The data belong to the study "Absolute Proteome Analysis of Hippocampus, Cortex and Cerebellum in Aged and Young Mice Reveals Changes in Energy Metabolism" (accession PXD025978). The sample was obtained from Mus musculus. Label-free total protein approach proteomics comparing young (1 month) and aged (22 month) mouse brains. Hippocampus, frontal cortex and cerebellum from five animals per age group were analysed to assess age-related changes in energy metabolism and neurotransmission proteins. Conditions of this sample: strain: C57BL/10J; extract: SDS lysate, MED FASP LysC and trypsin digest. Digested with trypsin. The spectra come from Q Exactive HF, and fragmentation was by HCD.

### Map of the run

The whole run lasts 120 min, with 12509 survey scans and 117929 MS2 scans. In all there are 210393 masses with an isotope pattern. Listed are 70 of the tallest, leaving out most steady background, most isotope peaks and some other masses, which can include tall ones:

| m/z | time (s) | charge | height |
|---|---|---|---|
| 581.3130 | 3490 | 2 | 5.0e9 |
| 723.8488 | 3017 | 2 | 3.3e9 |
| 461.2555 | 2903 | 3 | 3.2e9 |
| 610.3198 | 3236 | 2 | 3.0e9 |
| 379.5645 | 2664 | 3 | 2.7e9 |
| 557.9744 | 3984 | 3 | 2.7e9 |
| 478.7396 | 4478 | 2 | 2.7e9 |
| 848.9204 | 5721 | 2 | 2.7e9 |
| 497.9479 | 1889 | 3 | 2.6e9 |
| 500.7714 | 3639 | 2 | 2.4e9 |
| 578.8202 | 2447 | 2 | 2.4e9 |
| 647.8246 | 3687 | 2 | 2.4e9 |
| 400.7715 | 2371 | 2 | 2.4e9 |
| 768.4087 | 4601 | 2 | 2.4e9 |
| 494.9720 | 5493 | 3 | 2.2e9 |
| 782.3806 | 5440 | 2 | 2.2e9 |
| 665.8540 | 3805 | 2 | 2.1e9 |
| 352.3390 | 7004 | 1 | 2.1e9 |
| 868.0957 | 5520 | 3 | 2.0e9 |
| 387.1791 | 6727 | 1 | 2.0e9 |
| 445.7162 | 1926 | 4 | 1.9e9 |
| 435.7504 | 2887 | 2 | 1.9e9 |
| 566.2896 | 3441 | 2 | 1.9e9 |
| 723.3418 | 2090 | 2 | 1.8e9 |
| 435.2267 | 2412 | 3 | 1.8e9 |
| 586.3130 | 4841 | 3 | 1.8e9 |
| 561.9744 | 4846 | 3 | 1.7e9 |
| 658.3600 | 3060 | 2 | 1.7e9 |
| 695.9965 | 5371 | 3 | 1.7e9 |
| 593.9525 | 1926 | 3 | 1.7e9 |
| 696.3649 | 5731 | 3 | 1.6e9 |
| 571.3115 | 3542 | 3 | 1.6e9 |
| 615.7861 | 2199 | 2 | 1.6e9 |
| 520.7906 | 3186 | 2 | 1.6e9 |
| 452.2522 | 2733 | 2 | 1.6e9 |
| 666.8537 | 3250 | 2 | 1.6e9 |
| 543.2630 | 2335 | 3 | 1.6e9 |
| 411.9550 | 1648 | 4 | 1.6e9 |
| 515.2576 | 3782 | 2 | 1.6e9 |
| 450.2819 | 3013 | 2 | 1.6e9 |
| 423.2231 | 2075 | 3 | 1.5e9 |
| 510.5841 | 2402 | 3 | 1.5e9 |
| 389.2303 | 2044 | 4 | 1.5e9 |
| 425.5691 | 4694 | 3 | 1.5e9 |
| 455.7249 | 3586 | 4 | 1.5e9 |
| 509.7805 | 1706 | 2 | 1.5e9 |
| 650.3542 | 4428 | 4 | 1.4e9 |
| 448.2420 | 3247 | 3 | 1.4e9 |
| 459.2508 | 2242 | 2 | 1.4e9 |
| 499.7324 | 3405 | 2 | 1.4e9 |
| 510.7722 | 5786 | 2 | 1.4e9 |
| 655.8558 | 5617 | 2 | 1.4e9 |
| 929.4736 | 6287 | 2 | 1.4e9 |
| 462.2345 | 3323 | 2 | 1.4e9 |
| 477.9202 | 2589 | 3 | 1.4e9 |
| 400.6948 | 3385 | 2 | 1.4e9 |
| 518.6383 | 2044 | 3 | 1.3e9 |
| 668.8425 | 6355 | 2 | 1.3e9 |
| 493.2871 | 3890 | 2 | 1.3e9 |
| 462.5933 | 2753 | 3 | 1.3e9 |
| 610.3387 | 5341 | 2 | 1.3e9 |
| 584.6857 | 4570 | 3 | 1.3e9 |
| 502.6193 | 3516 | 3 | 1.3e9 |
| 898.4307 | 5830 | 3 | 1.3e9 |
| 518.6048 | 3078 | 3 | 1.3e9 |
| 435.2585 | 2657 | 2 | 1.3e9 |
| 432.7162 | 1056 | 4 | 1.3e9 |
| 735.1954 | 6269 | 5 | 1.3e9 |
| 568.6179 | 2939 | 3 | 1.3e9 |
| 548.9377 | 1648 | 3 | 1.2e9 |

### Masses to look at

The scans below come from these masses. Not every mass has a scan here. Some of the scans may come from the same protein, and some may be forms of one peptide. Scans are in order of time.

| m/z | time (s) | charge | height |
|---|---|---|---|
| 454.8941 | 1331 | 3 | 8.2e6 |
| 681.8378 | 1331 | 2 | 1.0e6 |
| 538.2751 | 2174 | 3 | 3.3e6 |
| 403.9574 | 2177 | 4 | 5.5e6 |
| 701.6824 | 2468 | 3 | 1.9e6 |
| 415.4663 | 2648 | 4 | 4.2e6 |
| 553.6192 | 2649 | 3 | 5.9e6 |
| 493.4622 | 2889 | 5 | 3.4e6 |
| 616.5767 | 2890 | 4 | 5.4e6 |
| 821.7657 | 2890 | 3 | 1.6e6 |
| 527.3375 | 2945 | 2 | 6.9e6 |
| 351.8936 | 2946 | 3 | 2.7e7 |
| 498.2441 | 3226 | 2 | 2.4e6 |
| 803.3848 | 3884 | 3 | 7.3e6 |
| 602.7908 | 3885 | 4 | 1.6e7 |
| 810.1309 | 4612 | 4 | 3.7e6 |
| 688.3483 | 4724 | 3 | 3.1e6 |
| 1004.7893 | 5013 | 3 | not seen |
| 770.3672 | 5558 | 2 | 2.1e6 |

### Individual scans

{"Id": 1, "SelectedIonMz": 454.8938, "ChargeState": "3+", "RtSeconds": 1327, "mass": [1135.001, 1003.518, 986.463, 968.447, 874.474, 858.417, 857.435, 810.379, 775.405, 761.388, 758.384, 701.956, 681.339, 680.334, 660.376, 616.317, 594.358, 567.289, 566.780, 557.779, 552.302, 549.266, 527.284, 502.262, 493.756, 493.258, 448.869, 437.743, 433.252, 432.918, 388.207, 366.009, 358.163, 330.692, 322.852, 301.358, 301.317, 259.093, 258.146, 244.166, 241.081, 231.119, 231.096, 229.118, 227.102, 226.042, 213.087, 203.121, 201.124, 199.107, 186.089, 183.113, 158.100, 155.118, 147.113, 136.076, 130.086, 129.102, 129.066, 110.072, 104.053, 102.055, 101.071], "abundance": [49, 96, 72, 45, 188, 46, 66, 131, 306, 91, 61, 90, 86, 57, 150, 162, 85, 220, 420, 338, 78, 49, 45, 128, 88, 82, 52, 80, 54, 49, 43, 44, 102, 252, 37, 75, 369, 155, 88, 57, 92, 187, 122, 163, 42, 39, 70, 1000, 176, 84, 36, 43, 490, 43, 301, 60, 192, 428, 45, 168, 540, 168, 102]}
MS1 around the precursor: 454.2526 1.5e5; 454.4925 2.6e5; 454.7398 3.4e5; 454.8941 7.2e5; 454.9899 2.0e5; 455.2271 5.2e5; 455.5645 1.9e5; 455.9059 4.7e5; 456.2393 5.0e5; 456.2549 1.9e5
Ranking:
  MVEEVDGRATQK	99%
Marked peaks: 147.113 is y1+, 660.376 is y6+, 330.692 is y6++, 775.405 is y7+, 388.207 is y7++, 874.474 is y8+, 437.743 is y8++, 1003.518 is y9+, 502.262 is y9++, 566.780 is y10++, 616.317 is y11++, 231.119 is b2+, 129.102 is y1-H2O+, 130.086 is y1-NH3+, 258.146 is y2-NH3+, 758.384 is y7-NH3+, 493.258 is y9-H2O++, 557.779 is y10-H2O++, 203.121 is a2+, 201.124 is VE-CO internal, 229.118 is VE internal, 231.096 is EE-CO internal, 241.081 is EE-H2O internal, 259.093 is EE internal, 358.163 is VEE internal, 101.071 is Imm-Q, 102.055 is Imm-E, 104.053 is Imm-M, 493.756 is y9-H2O++ M+1

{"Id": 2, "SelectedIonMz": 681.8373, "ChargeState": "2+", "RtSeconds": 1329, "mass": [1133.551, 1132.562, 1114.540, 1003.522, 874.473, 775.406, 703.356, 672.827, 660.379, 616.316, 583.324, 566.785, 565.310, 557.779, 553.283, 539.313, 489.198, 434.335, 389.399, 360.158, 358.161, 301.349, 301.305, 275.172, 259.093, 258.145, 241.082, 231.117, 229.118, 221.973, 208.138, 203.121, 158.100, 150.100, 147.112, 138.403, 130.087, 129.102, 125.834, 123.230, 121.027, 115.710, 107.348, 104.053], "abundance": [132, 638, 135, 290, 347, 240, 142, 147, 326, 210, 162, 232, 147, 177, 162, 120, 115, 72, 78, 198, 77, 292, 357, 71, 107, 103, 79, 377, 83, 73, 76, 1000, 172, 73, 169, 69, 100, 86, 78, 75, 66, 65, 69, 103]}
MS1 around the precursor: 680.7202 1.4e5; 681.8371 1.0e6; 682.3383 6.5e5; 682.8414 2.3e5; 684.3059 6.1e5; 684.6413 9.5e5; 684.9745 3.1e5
The same neutral mass as scan 1, at another charge and at about the same time. Shared peaks include scan 1's b2+, y1+, y6+, y7+, y8+, y9+, y10++ and y11++.
Ranking:
  MVEEVDGRATQK	99%
Marked peaks: 147.112 is y1+, 275.172 is y2+, 660.379 is y6+, 775.406 is y7+, 874.473 is y8+, 1003.522 is y9+, 1132.562 is y10+, 566.785 is y10++, 616.316 is y11++, 231.117 is b2+, 360.158 is b3+, 489.198 is b4+, 129.102 is y1-H2O+, 130.087 is y1-NH3+, 258.145 is y2-NH3+, 1114.540 is y10-H2O+, 557.779 is y10-H2O++, 203.121 is a2+, 672.827 is p-H2O++, 229.118 is VE internal, 241.082 is EE-H2O internal, 259.093 is EE internal, 358.161 is VEE internal, 104.053 is Imm-M

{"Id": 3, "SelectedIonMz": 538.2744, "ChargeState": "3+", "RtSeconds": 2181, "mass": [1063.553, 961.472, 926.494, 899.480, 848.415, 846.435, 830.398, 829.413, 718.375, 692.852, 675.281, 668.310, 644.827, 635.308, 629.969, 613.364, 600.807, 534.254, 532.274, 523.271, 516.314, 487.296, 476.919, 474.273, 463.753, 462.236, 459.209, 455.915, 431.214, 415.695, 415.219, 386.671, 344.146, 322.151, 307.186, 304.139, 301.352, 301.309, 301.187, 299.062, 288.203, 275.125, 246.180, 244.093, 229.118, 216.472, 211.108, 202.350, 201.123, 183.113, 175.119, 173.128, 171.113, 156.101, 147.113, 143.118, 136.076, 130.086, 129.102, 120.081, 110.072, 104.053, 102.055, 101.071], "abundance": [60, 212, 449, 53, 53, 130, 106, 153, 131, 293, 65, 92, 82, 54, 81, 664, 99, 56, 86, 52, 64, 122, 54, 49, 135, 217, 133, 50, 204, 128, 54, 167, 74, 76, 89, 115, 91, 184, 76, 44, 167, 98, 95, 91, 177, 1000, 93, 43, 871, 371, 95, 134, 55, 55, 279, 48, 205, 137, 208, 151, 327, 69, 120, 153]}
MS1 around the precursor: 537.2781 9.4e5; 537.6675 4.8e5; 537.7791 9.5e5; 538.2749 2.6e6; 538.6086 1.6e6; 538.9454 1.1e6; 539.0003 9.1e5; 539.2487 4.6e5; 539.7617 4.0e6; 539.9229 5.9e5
Ranking:
  EVPSHHPTDPVELR	99%
Marked peaks: 175.119 is y1+, 288.203 is y2+, 516.314 is y4+, 613.364 is y5+, 307.186 is y5++, 415.219 is y7++, 926.494 is y8+, 463.753 is y8++, 1063.553 is y9+, 532.274 is y9++, 600.807 is y10++, 692.852 is y12++, 462.236 is y12+++, 229.118 is b2+, 523.271 is y9-H2O++, 211.108 is b2-H2O+, 102.055 is a1+, 201.123 is a2+, 304.139 is PSH-H2O internal, 322.151 is PSH internal, 459.209 is PSHH internal, 110.072 is Imm-H

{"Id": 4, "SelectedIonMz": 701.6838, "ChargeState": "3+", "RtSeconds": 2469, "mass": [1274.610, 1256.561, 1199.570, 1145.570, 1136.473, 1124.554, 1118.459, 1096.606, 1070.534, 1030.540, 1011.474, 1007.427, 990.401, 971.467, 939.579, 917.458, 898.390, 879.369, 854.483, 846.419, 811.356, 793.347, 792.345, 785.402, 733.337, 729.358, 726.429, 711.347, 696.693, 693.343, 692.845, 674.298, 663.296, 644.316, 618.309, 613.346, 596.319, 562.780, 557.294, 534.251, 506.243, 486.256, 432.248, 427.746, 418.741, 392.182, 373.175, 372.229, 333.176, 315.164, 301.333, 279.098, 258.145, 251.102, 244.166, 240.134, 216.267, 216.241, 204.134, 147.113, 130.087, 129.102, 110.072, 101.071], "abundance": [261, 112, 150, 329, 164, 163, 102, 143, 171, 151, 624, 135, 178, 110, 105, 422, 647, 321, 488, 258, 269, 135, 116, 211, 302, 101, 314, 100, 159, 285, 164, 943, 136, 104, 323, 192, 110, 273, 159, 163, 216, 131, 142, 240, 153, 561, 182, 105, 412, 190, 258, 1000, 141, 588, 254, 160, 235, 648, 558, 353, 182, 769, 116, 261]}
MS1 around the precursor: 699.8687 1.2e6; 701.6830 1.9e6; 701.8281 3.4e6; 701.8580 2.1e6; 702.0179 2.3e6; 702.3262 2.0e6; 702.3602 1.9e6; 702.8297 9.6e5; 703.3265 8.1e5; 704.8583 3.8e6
Ranking:
  QLRSGALQIEQSEESDQGK	99%
Marked peaks: 147.113 is y1+, 204.134 is y2+, 534.251 is y5+, 663.296 is y6+, 792.345 is y7+, 879.369 is y8+, 1007.427 is y9+, 1136.473 is y10+, 613.346 is b6+, 726.429 is b7+, 854.483 is b8+, 427.746 is b8++, 1096.606 is b10+, 785.402 is b14++, 129.102 is y1-H2O+, 130.087 is y1-NH3+, 315.164 is y3-NH3+, 990.401 is y9-NH3+, 1118.459 is y10-H2O+, 596.319 is b6-NH3+, 418.741 is b8-H2O++, 101.071 is a1+
Looks chimeric with: DYILSHPEDGEK, 2+, precursor 701.83. Ions: 279.098 is b2+, 333.176 is y3+, 392.182 is b3+, 674.298 is y6+, 729.358 is b6+, 811.356 is y7+, 898.390 is y8+, 1011.474 is y9+, 1124.554 is y10+

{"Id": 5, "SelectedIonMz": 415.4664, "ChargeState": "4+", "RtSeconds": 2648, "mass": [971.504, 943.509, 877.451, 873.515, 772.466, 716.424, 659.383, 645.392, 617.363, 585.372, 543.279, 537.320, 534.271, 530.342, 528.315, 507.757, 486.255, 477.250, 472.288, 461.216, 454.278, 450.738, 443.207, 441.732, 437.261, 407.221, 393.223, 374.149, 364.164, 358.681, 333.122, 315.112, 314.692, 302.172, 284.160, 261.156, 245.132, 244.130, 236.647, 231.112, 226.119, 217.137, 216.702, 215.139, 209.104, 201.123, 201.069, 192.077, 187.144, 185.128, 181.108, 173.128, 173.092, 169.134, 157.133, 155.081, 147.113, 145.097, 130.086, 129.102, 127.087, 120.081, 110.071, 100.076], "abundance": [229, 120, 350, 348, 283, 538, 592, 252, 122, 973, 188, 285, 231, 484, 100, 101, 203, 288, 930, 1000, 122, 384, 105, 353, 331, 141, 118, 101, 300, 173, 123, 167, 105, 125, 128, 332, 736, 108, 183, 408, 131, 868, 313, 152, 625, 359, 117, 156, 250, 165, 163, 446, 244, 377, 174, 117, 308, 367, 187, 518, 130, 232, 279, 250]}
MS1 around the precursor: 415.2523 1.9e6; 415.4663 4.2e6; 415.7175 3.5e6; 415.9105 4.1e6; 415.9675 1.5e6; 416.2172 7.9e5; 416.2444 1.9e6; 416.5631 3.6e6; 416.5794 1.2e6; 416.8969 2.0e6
Ranking:
  AHTSRFISANLPCNK	99%
Marked peaks: 147.113 is y1+, 261.156 is y2+, 364.164 is y3+, 461.216 is y4+, 231.112 is y4++, 209.104 is b2+, 407.221 is b7++, 450.738 is b8++, 971.504 is b9+, 486.255 is b9++, 543.279 is b10++, 129.102 is y1-H2O+, 130.086 is y1-NH3+, 244.130 is y2-NH3+, 443.207 is y4-H2O+, 441.732 is b8-H2O++, 477.250 is b9-H2O++, 534.271 is b10-H2O++, 181.108 is a2+, 943.509 is a9+, 315.112 is PCN internal, 110.071 is Imm-H, 120.081 is Imm-F
Looks chimeric with: ATSLTLEGGRLK, 3+, precursor 415.91. Ions: 173.092 is b2+, 530.342 is y5+, 659.383 is y6+, 772.466 is y7+, 873.515 is y8+

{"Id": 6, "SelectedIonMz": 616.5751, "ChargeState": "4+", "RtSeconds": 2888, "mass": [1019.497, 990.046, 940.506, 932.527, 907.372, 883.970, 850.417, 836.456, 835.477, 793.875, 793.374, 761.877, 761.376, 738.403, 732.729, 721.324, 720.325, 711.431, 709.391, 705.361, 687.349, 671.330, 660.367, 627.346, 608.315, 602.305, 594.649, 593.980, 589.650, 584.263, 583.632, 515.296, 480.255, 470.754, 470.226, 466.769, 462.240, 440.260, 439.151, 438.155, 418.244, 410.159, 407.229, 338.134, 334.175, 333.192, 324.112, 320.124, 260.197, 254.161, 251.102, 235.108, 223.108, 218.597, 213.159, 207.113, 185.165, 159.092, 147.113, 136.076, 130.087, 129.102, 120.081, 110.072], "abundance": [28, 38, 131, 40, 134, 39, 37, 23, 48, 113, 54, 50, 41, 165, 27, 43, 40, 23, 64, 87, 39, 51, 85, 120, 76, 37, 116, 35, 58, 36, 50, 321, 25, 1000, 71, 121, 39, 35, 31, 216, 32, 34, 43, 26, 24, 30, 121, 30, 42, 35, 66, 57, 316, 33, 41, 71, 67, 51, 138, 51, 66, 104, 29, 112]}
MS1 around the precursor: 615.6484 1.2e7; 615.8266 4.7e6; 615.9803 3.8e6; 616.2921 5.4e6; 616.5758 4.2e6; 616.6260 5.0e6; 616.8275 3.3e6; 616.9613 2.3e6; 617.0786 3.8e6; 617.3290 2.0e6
Ranking:
  SYSFVLTNRGNSAGGLQHRVTAK	90%
Marked peaks: 147.113 is y1+, 711.431 is y6+, 883.970 is y17++, 589.650 is y17+++, 940.506 is y18++, 627.346 is y18+++, 990.046 is y19++, 660.367 is y19+++, 709.391 is y20+++, 738.403 is y21+++, 251.102 is b2+, 338.134 is b3+, 129.102 is y1-H2O+, 130.087 is y1-NH3+, 320.124 is b3-H2O+, 223.108 is a2+, 334.175 is SFV internal, 110.072 is Imm-H, 120.081 is Imm-F, 136.076 is Imm-Y

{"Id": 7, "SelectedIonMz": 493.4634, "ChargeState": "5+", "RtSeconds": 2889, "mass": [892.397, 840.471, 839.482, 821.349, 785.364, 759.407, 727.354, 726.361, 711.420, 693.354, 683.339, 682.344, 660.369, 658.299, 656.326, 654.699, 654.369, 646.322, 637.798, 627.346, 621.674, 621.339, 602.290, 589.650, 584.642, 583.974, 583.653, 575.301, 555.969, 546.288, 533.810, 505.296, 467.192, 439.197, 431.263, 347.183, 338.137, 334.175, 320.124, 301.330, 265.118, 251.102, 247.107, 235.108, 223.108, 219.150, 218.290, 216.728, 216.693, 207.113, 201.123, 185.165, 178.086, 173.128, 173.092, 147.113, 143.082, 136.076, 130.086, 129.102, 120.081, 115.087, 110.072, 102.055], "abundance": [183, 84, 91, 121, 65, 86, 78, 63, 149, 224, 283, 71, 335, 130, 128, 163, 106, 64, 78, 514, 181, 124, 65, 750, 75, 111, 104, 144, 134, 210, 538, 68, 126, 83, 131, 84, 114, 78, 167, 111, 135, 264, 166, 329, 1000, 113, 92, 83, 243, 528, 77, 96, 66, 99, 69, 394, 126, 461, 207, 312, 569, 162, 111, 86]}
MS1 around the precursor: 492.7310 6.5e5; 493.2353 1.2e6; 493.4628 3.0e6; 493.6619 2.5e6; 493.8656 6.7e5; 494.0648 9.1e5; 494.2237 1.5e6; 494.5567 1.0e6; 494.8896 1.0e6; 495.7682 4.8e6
Same neutral mass as scan 6, in a different charge state and at about the same time. Shared peaks include that scan's b2+, b3+, y1+, y6+, y17+++, y18+++ and y19+++.
Ranking:
  SYSFVLTNRGNSAGGLQHRVTAK	99%
Marked peaks: 147.113 is y1+, 711.420 is y6+, 839.482 is y7+, 505.296 is y9++, 533.810 is y10++, 555.969 is y16+++, 589.650 is y17+++, 627.346 is y18+++, 660.369 is y19+++, 251.102 is b2+, 338.137 is b3+, 129.102 is y1-H2O+, 130.086 is y1-NH3+, 201.123 is y2-NH3+, 320.124 is b3-H2O+, 467.192 is b4-H2O+, 223.108 is a2+, 173.092 is TA internal, 207.113 is SF-CO internal, 235.108 is SF internal, 334.175 is SFV internal, 110.072 is Imm-H, 120.081 is Imm-F, 136.076 is Imm-Y

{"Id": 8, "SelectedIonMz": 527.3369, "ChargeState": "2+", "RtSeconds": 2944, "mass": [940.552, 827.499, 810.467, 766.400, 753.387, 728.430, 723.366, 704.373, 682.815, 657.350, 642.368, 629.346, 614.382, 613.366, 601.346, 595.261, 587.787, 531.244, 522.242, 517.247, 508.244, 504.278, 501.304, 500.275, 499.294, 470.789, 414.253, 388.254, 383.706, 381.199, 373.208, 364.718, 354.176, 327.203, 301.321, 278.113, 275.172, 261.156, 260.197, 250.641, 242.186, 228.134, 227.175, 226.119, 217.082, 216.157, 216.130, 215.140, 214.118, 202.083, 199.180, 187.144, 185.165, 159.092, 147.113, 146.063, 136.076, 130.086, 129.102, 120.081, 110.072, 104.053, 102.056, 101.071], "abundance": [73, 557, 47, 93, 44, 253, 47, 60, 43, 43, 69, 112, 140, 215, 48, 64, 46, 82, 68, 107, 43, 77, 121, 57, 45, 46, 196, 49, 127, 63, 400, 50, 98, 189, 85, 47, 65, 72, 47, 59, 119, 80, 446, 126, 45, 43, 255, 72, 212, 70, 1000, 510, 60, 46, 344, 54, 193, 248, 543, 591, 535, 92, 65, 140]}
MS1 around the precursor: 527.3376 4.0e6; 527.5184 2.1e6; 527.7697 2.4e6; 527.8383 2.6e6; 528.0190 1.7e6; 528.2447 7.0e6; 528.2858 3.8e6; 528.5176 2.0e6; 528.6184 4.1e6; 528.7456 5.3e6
Ranking:
  LIVNLKPEK	99%
Marked peaks: 147.113 is y1+, 373.208 is y3+, 501.304 is y4+, 614.382 is y5+, 728.430 is y6+, 364.718 is y6++, 827.499 is y7+, 414.253 is y7++, 227.175 is b2+, 129.102 is y1-H2O+, 130.086 is y1-NH3+, 810.467 is y7-NH3+, 199.180 is a2+, 327.203 is IVN internal, 102.056 is Imm-E

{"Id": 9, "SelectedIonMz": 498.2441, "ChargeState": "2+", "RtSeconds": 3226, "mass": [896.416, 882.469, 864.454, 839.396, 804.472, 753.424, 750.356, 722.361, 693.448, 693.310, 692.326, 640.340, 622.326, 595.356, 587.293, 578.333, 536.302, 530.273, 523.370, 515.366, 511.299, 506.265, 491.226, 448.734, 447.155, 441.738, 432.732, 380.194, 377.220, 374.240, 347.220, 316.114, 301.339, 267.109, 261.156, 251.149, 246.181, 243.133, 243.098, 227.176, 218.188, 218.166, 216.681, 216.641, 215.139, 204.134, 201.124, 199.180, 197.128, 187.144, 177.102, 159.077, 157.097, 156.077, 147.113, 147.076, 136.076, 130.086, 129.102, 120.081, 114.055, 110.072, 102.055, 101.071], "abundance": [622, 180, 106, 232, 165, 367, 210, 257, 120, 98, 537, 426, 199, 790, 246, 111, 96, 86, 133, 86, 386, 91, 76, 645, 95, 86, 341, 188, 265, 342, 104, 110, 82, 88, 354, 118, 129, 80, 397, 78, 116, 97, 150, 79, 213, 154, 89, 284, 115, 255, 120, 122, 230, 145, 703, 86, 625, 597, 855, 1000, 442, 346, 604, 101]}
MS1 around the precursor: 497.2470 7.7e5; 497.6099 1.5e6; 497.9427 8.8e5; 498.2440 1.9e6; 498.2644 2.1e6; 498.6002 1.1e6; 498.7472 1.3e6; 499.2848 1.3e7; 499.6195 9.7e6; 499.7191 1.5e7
Ranking:
  VGFGEEMVK	90%
Marked peaks: 147.113 is y1+, 246.181 is y2+, 377.220 is y3+, 506.265 is y4+, 692.326 is y6+, 839.396 is y7+, 896.416 is y8+, 157.097 is b2+, 130.086 is y1-NH3+, 129.102 is a2+, 316.114 is GEE internal, 447.155 is GEEM internal, 102.055 is Imm-E, 120.081 is Imm-F

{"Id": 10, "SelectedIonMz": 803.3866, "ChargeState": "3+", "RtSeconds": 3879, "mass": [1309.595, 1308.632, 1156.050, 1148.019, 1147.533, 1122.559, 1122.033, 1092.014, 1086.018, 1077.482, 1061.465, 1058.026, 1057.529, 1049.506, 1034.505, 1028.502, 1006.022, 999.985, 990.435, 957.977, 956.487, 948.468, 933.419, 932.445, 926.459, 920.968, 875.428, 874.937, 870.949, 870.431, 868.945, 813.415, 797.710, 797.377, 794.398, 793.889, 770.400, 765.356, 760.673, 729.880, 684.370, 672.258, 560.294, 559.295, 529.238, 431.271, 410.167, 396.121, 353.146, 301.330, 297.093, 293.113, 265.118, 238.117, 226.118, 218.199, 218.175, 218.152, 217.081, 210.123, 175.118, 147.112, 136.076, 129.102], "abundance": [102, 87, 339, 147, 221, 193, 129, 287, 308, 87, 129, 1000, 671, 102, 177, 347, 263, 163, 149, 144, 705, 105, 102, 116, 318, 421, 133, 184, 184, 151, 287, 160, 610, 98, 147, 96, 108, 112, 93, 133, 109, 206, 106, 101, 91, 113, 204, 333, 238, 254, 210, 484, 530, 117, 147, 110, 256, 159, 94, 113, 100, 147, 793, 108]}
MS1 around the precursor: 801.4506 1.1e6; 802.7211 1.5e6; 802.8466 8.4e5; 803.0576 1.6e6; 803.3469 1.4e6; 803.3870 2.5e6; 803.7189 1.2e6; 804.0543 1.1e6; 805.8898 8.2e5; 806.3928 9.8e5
Ranking:
  YECVATNSAGTRYSAPANLYVR with an M+2 precursor	90%
Marked peaks: 175.118 is y1+, 813.415 is y15++, 870.431 is y16++, 920.968 is y17++, 956.487 is y18++, 1006.022 is y19++, 1057.529 is y20++, 1122.033 is y21++, 293.113 is b2+, 396.121 is b3+, 265.118 is a2+, 136.076 is Imm-Y, 1058.026 is y20++ M+1

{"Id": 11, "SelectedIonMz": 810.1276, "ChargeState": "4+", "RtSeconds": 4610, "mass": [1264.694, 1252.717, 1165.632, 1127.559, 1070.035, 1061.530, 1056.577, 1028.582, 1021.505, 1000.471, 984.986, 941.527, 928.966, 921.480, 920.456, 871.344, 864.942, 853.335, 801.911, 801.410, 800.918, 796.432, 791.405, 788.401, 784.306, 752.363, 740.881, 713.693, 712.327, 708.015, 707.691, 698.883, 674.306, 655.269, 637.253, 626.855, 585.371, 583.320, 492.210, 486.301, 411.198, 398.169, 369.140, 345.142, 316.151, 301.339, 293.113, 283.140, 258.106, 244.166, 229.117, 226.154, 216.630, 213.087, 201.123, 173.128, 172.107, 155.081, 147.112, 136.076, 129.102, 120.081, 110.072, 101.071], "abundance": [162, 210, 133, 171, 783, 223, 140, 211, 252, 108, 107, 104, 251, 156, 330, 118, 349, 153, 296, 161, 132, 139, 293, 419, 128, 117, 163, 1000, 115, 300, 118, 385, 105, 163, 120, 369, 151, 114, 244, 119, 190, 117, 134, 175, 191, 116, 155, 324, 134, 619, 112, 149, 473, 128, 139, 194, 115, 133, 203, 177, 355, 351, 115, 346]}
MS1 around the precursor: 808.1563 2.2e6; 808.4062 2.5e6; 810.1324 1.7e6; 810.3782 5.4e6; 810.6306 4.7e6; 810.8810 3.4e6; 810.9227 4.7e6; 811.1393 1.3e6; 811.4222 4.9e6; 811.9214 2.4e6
Ranking:
  FSQEYESIDPGQQFTWEHSNLEVNKPK	90%
Marked peaks: 147.112 is y1+, 244.166 is y2+, 486.301 is y4+, 585.371 is y5+, 941.527 is y8+, 1028.582 is y9+, 1165.632 is y10+, 583.320 is y10++, 740.881 is y12++, 791.405 is y13++, 864.942 is y14++, 928.966 is y15++, 1021.505 is y17++, 1070.035 is y18++, 713.693 is y18+++, 1127.559 is y19++, 492.210 is b4+, 655.269 is b5+, 784.306 is b6+, 871.344 is b7+, 129.102 is y1-H2O+, 226.154 is y2-H2O+, 920.456 is y15-NH3++, 1061.530 is y18-NH3++, 637.253 is b5-H2O+, 853.335 is b7-H2O+, 155.081 is PG internal, 173.128 is SI-CO internal, 201.123 is SI internal, 213.087 is DP internal, 229.117 is ID internal, 258.106 is QE internal, 283.140 is PGQ internal, 293.113 is EY internal, 316.151 is SID internal, 345.142 is SQE internal, 398.169 is DPGQ internal, 411.198 is PGQQ internal, 101.071 is Imm-Q, 110.072 is Imm-H, 120.081 is Imm-F, 136.076 is Imm-Y

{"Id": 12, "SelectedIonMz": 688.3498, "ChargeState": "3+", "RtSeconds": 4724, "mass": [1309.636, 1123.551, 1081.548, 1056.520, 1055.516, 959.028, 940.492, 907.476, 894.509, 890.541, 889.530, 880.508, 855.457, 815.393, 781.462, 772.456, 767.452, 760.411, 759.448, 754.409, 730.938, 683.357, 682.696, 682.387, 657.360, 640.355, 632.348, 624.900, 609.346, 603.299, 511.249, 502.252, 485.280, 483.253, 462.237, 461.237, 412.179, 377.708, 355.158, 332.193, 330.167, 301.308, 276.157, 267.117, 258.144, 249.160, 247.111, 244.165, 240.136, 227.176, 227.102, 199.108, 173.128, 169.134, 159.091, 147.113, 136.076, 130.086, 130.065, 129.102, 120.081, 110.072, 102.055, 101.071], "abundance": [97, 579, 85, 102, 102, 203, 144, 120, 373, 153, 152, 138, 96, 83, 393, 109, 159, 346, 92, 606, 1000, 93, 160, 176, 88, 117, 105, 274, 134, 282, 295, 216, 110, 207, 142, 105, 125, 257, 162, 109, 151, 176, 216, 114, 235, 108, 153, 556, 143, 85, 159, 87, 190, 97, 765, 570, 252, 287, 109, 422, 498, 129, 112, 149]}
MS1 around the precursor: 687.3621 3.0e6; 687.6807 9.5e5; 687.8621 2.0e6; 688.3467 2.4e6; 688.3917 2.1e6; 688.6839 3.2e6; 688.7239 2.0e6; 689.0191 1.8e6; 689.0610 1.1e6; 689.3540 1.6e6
Ranking:
  TVRQFQFTDWPEQGVPK	99%
Marked peaks: 147.113 is y1+, 244.165 is y2+, 657.360 is y6+, 754.409 is y7+, 377.708 is y7++, 940.492 is y8+, 1055.516 is y9+, 485.280 is b4+, 632.348 is b5+, 760.411 is b6+, 907.476 is b7+, 1123.551 is b9+, 1309.636 is b10+, 129.102 is y1-H2O+, 130.086 is y1-NH3+, 462.237 is y8-NH3++, 173.128 is a2+, 412.179 is PEQG internal, 511.249 is PEQGV internal, 101.071 is Imm-Q, 102.055 is Imm-E, 120.081 is Imm-F, 159.091 is Imm-W, 1056.520 is y9+ M+1

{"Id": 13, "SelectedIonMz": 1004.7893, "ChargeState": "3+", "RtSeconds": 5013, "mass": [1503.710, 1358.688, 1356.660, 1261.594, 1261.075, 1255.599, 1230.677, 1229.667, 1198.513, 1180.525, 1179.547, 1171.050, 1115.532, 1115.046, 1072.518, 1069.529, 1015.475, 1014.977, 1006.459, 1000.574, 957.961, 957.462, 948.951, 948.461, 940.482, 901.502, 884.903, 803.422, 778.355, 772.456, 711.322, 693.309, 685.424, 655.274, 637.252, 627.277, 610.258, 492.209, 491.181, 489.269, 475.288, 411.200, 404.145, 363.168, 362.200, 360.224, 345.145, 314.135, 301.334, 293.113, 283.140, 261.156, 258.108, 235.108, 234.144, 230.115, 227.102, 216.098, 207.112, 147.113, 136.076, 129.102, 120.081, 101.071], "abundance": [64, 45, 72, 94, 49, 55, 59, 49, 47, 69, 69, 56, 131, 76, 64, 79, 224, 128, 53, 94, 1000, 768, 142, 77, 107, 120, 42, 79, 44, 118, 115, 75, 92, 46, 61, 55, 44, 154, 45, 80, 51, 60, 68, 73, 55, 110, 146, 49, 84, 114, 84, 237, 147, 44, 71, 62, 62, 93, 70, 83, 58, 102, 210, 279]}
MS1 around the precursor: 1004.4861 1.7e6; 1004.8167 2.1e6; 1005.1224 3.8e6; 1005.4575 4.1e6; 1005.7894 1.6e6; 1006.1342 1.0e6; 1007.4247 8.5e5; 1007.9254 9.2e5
Against scan 11, this peptide measures about 225.14 Da lighter. Shared peaks include scan 11's b4+, b5+ and y1+. Shifted by that mass, divided by the ion's charge: that scan's y10+ to 940.482 (y8+ here), y18++ to 957.462 (y16++ here), y19++ to 1014.977 (y17++ here).
Ranking:
  FSQEYESIDPGQQFTWEHSNLEVNK	99%
Marked peaks: 147.113 is y1+, 261.156 is y2+, 360.224 is y3+, 489.269 is y4+, 803.422 is y7+, 940.482 is y8+, 1069.529 is y9+, 1255.599 is y10+, 1356.660 is y11+, 1503.710 is y12+, 957.462 is y16++, 1014.977 is y17++, 1115.046 is y19++, 1179.547 is y20++, 1261.075 is y21++, 235.108 is b2+, 363.168 is b3+, 492.209 is b4+, 655.274 is b5+, 129.102 is y1-H2O+, 948.461 is y16-H2O++, 948.951 is y16-NH3++, 1006.459 is y17-NH3++, 1171.050 is y20-NH3++, 637.252 is b5-H2O+, 207.112 is a2+, 627.277 is a5+, 216.098 is SQ internal, 230.115 is QE-CO internal, 258.108 is QE internal, 283.140 is PGQ internal, 293.113 is EY internal, 411.200 is PGQQ internal, 101.071 is Imm-Q, 120.081 is Imm-F, 136.076 is Imm-Y, 957.961 is y16++ M+1, 1015.475 is y17++ M+1

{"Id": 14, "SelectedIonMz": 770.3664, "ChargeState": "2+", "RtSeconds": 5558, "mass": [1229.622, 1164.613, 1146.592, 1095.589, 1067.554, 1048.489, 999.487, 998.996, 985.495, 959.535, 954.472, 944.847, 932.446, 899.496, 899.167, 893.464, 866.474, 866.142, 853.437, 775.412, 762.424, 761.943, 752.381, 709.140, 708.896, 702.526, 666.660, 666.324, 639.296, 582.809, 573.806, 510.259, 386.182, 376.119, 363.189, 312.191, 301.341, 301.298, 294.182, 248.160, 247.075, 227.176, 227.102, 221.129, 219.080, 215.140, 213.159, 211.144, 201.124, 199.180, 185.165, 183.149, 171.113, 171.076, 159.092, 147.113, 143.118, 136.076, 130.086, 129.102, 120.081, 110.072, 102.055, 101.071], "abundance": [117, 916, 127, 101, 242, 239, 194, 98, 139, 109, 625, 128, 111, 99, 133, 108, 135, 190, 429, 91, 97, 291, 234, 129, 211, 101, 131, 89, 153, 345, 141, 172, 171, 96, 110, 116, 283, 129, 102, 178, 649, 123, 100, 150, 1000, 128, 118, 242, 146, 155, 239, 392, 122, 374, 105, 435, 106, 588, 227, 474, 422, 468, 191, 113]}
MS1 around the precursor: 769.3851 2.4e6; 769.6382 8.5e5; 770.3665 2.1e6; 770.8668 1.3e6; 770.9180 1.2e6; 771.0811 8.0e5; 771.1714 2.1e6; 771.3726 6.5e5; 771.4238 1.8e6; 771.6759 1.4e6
Ranking:
  DMEPLTTLEFSEK	99%
Marked peaks: 147.113 is y1+, 363.189 is y3+, 510.259 is y4+, 639.296 is y5+, 752.381 is y6+, 853.437 is y7+, 954.472 is y8+, 1067.554 is y9+, 1164.613 is y10+, 582.809 is y10++, 247.075 is b2+, 376.119 is b3+, 129.102 is y1-H2O+, 130.086 is y1-NH3+, 1146.592 is y10-H2O+, 573.806 is y10-H2O++, 219.080 is a2+, 183.149 is PL-CO internal, 211.144 is PL internal, 215.140 is LT internal, 227.102 is EP internal, 294.182 is PLT-H2O internal, 312.191 is PLT internal, 102.055 is Imm-E, 120.081 is Imm-F

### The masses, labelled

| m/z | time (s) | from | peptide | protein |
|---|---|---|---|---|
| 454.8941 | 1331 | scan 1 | MVEEVDGRATQK | Ptprd |
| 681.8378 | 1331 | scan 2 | MVEEVDGRATQK | Ptprd |
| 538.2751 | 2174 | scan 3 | EVPSHHPTDPVELR | Ptprd |
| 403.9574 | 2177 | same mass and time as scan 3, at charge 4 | EVPSHHPTDPVELR | Ptprd |
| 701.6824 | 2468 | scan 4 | QLRSGALQIEQSEESDQGK | a variant or close relative of Ptprd |
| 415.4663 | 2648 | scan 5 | AHTSRFISANLPCNK | Ptprd |
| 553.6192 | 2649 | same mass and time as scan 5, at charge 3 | AHTSRFISANLPCNK | Ptprd |
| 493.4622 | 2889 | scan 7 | SYSFVLTNRGNSAGGLQHRVTAK | Ptprd |
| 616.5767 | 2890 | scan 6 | SYSFVLTNRGNSAGGLQHRVTAK | Ptprd |
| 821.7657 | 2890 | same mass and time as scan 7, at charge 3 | SYSFVLTNRGNSAGGLQHRVTAK | Ptprd |
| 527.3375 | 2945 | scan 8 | LIVNLKPEK | Ptprd |
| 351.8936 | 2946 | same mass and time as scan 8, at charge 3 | LIVNLKPEK | Ptprd |
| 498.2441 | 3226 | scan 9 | VGFGEEMVK | Ptprd |
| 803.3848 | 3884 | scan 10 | YECVATNSAGTRYSAPANLYVR with an M+2 precursor | Ptprd (or a close relative) |
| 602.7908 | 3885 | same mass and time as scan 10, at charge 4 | YECVATNSAGTRYSAPANLYVR with an M+2 precursor | Ptprd (or a close relative) |
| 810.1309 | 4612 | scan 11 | FSQEYESIDPGQQFTWEHSNLEVNKPK | Ptprd |
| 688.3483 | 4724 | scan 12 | TVRQFQFTDWPEQGVPK | Ptprd |
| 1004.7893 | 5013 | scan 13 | FSQEYESIDPGQQFTWEHSNLEVNK | Ptprd |
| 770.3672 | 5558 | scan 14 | DMEPLTTLEFSEK | Ptprd |

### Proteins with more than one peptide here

- Scans 1, 2, 3, 4, 5, 6, 7, 8, 9, 10, 11, 12, 13 and 14: 12 peptides of Receptor-type tyrosine-protein phosphatase delta (Ptprd, Q64487) or of its close relatives.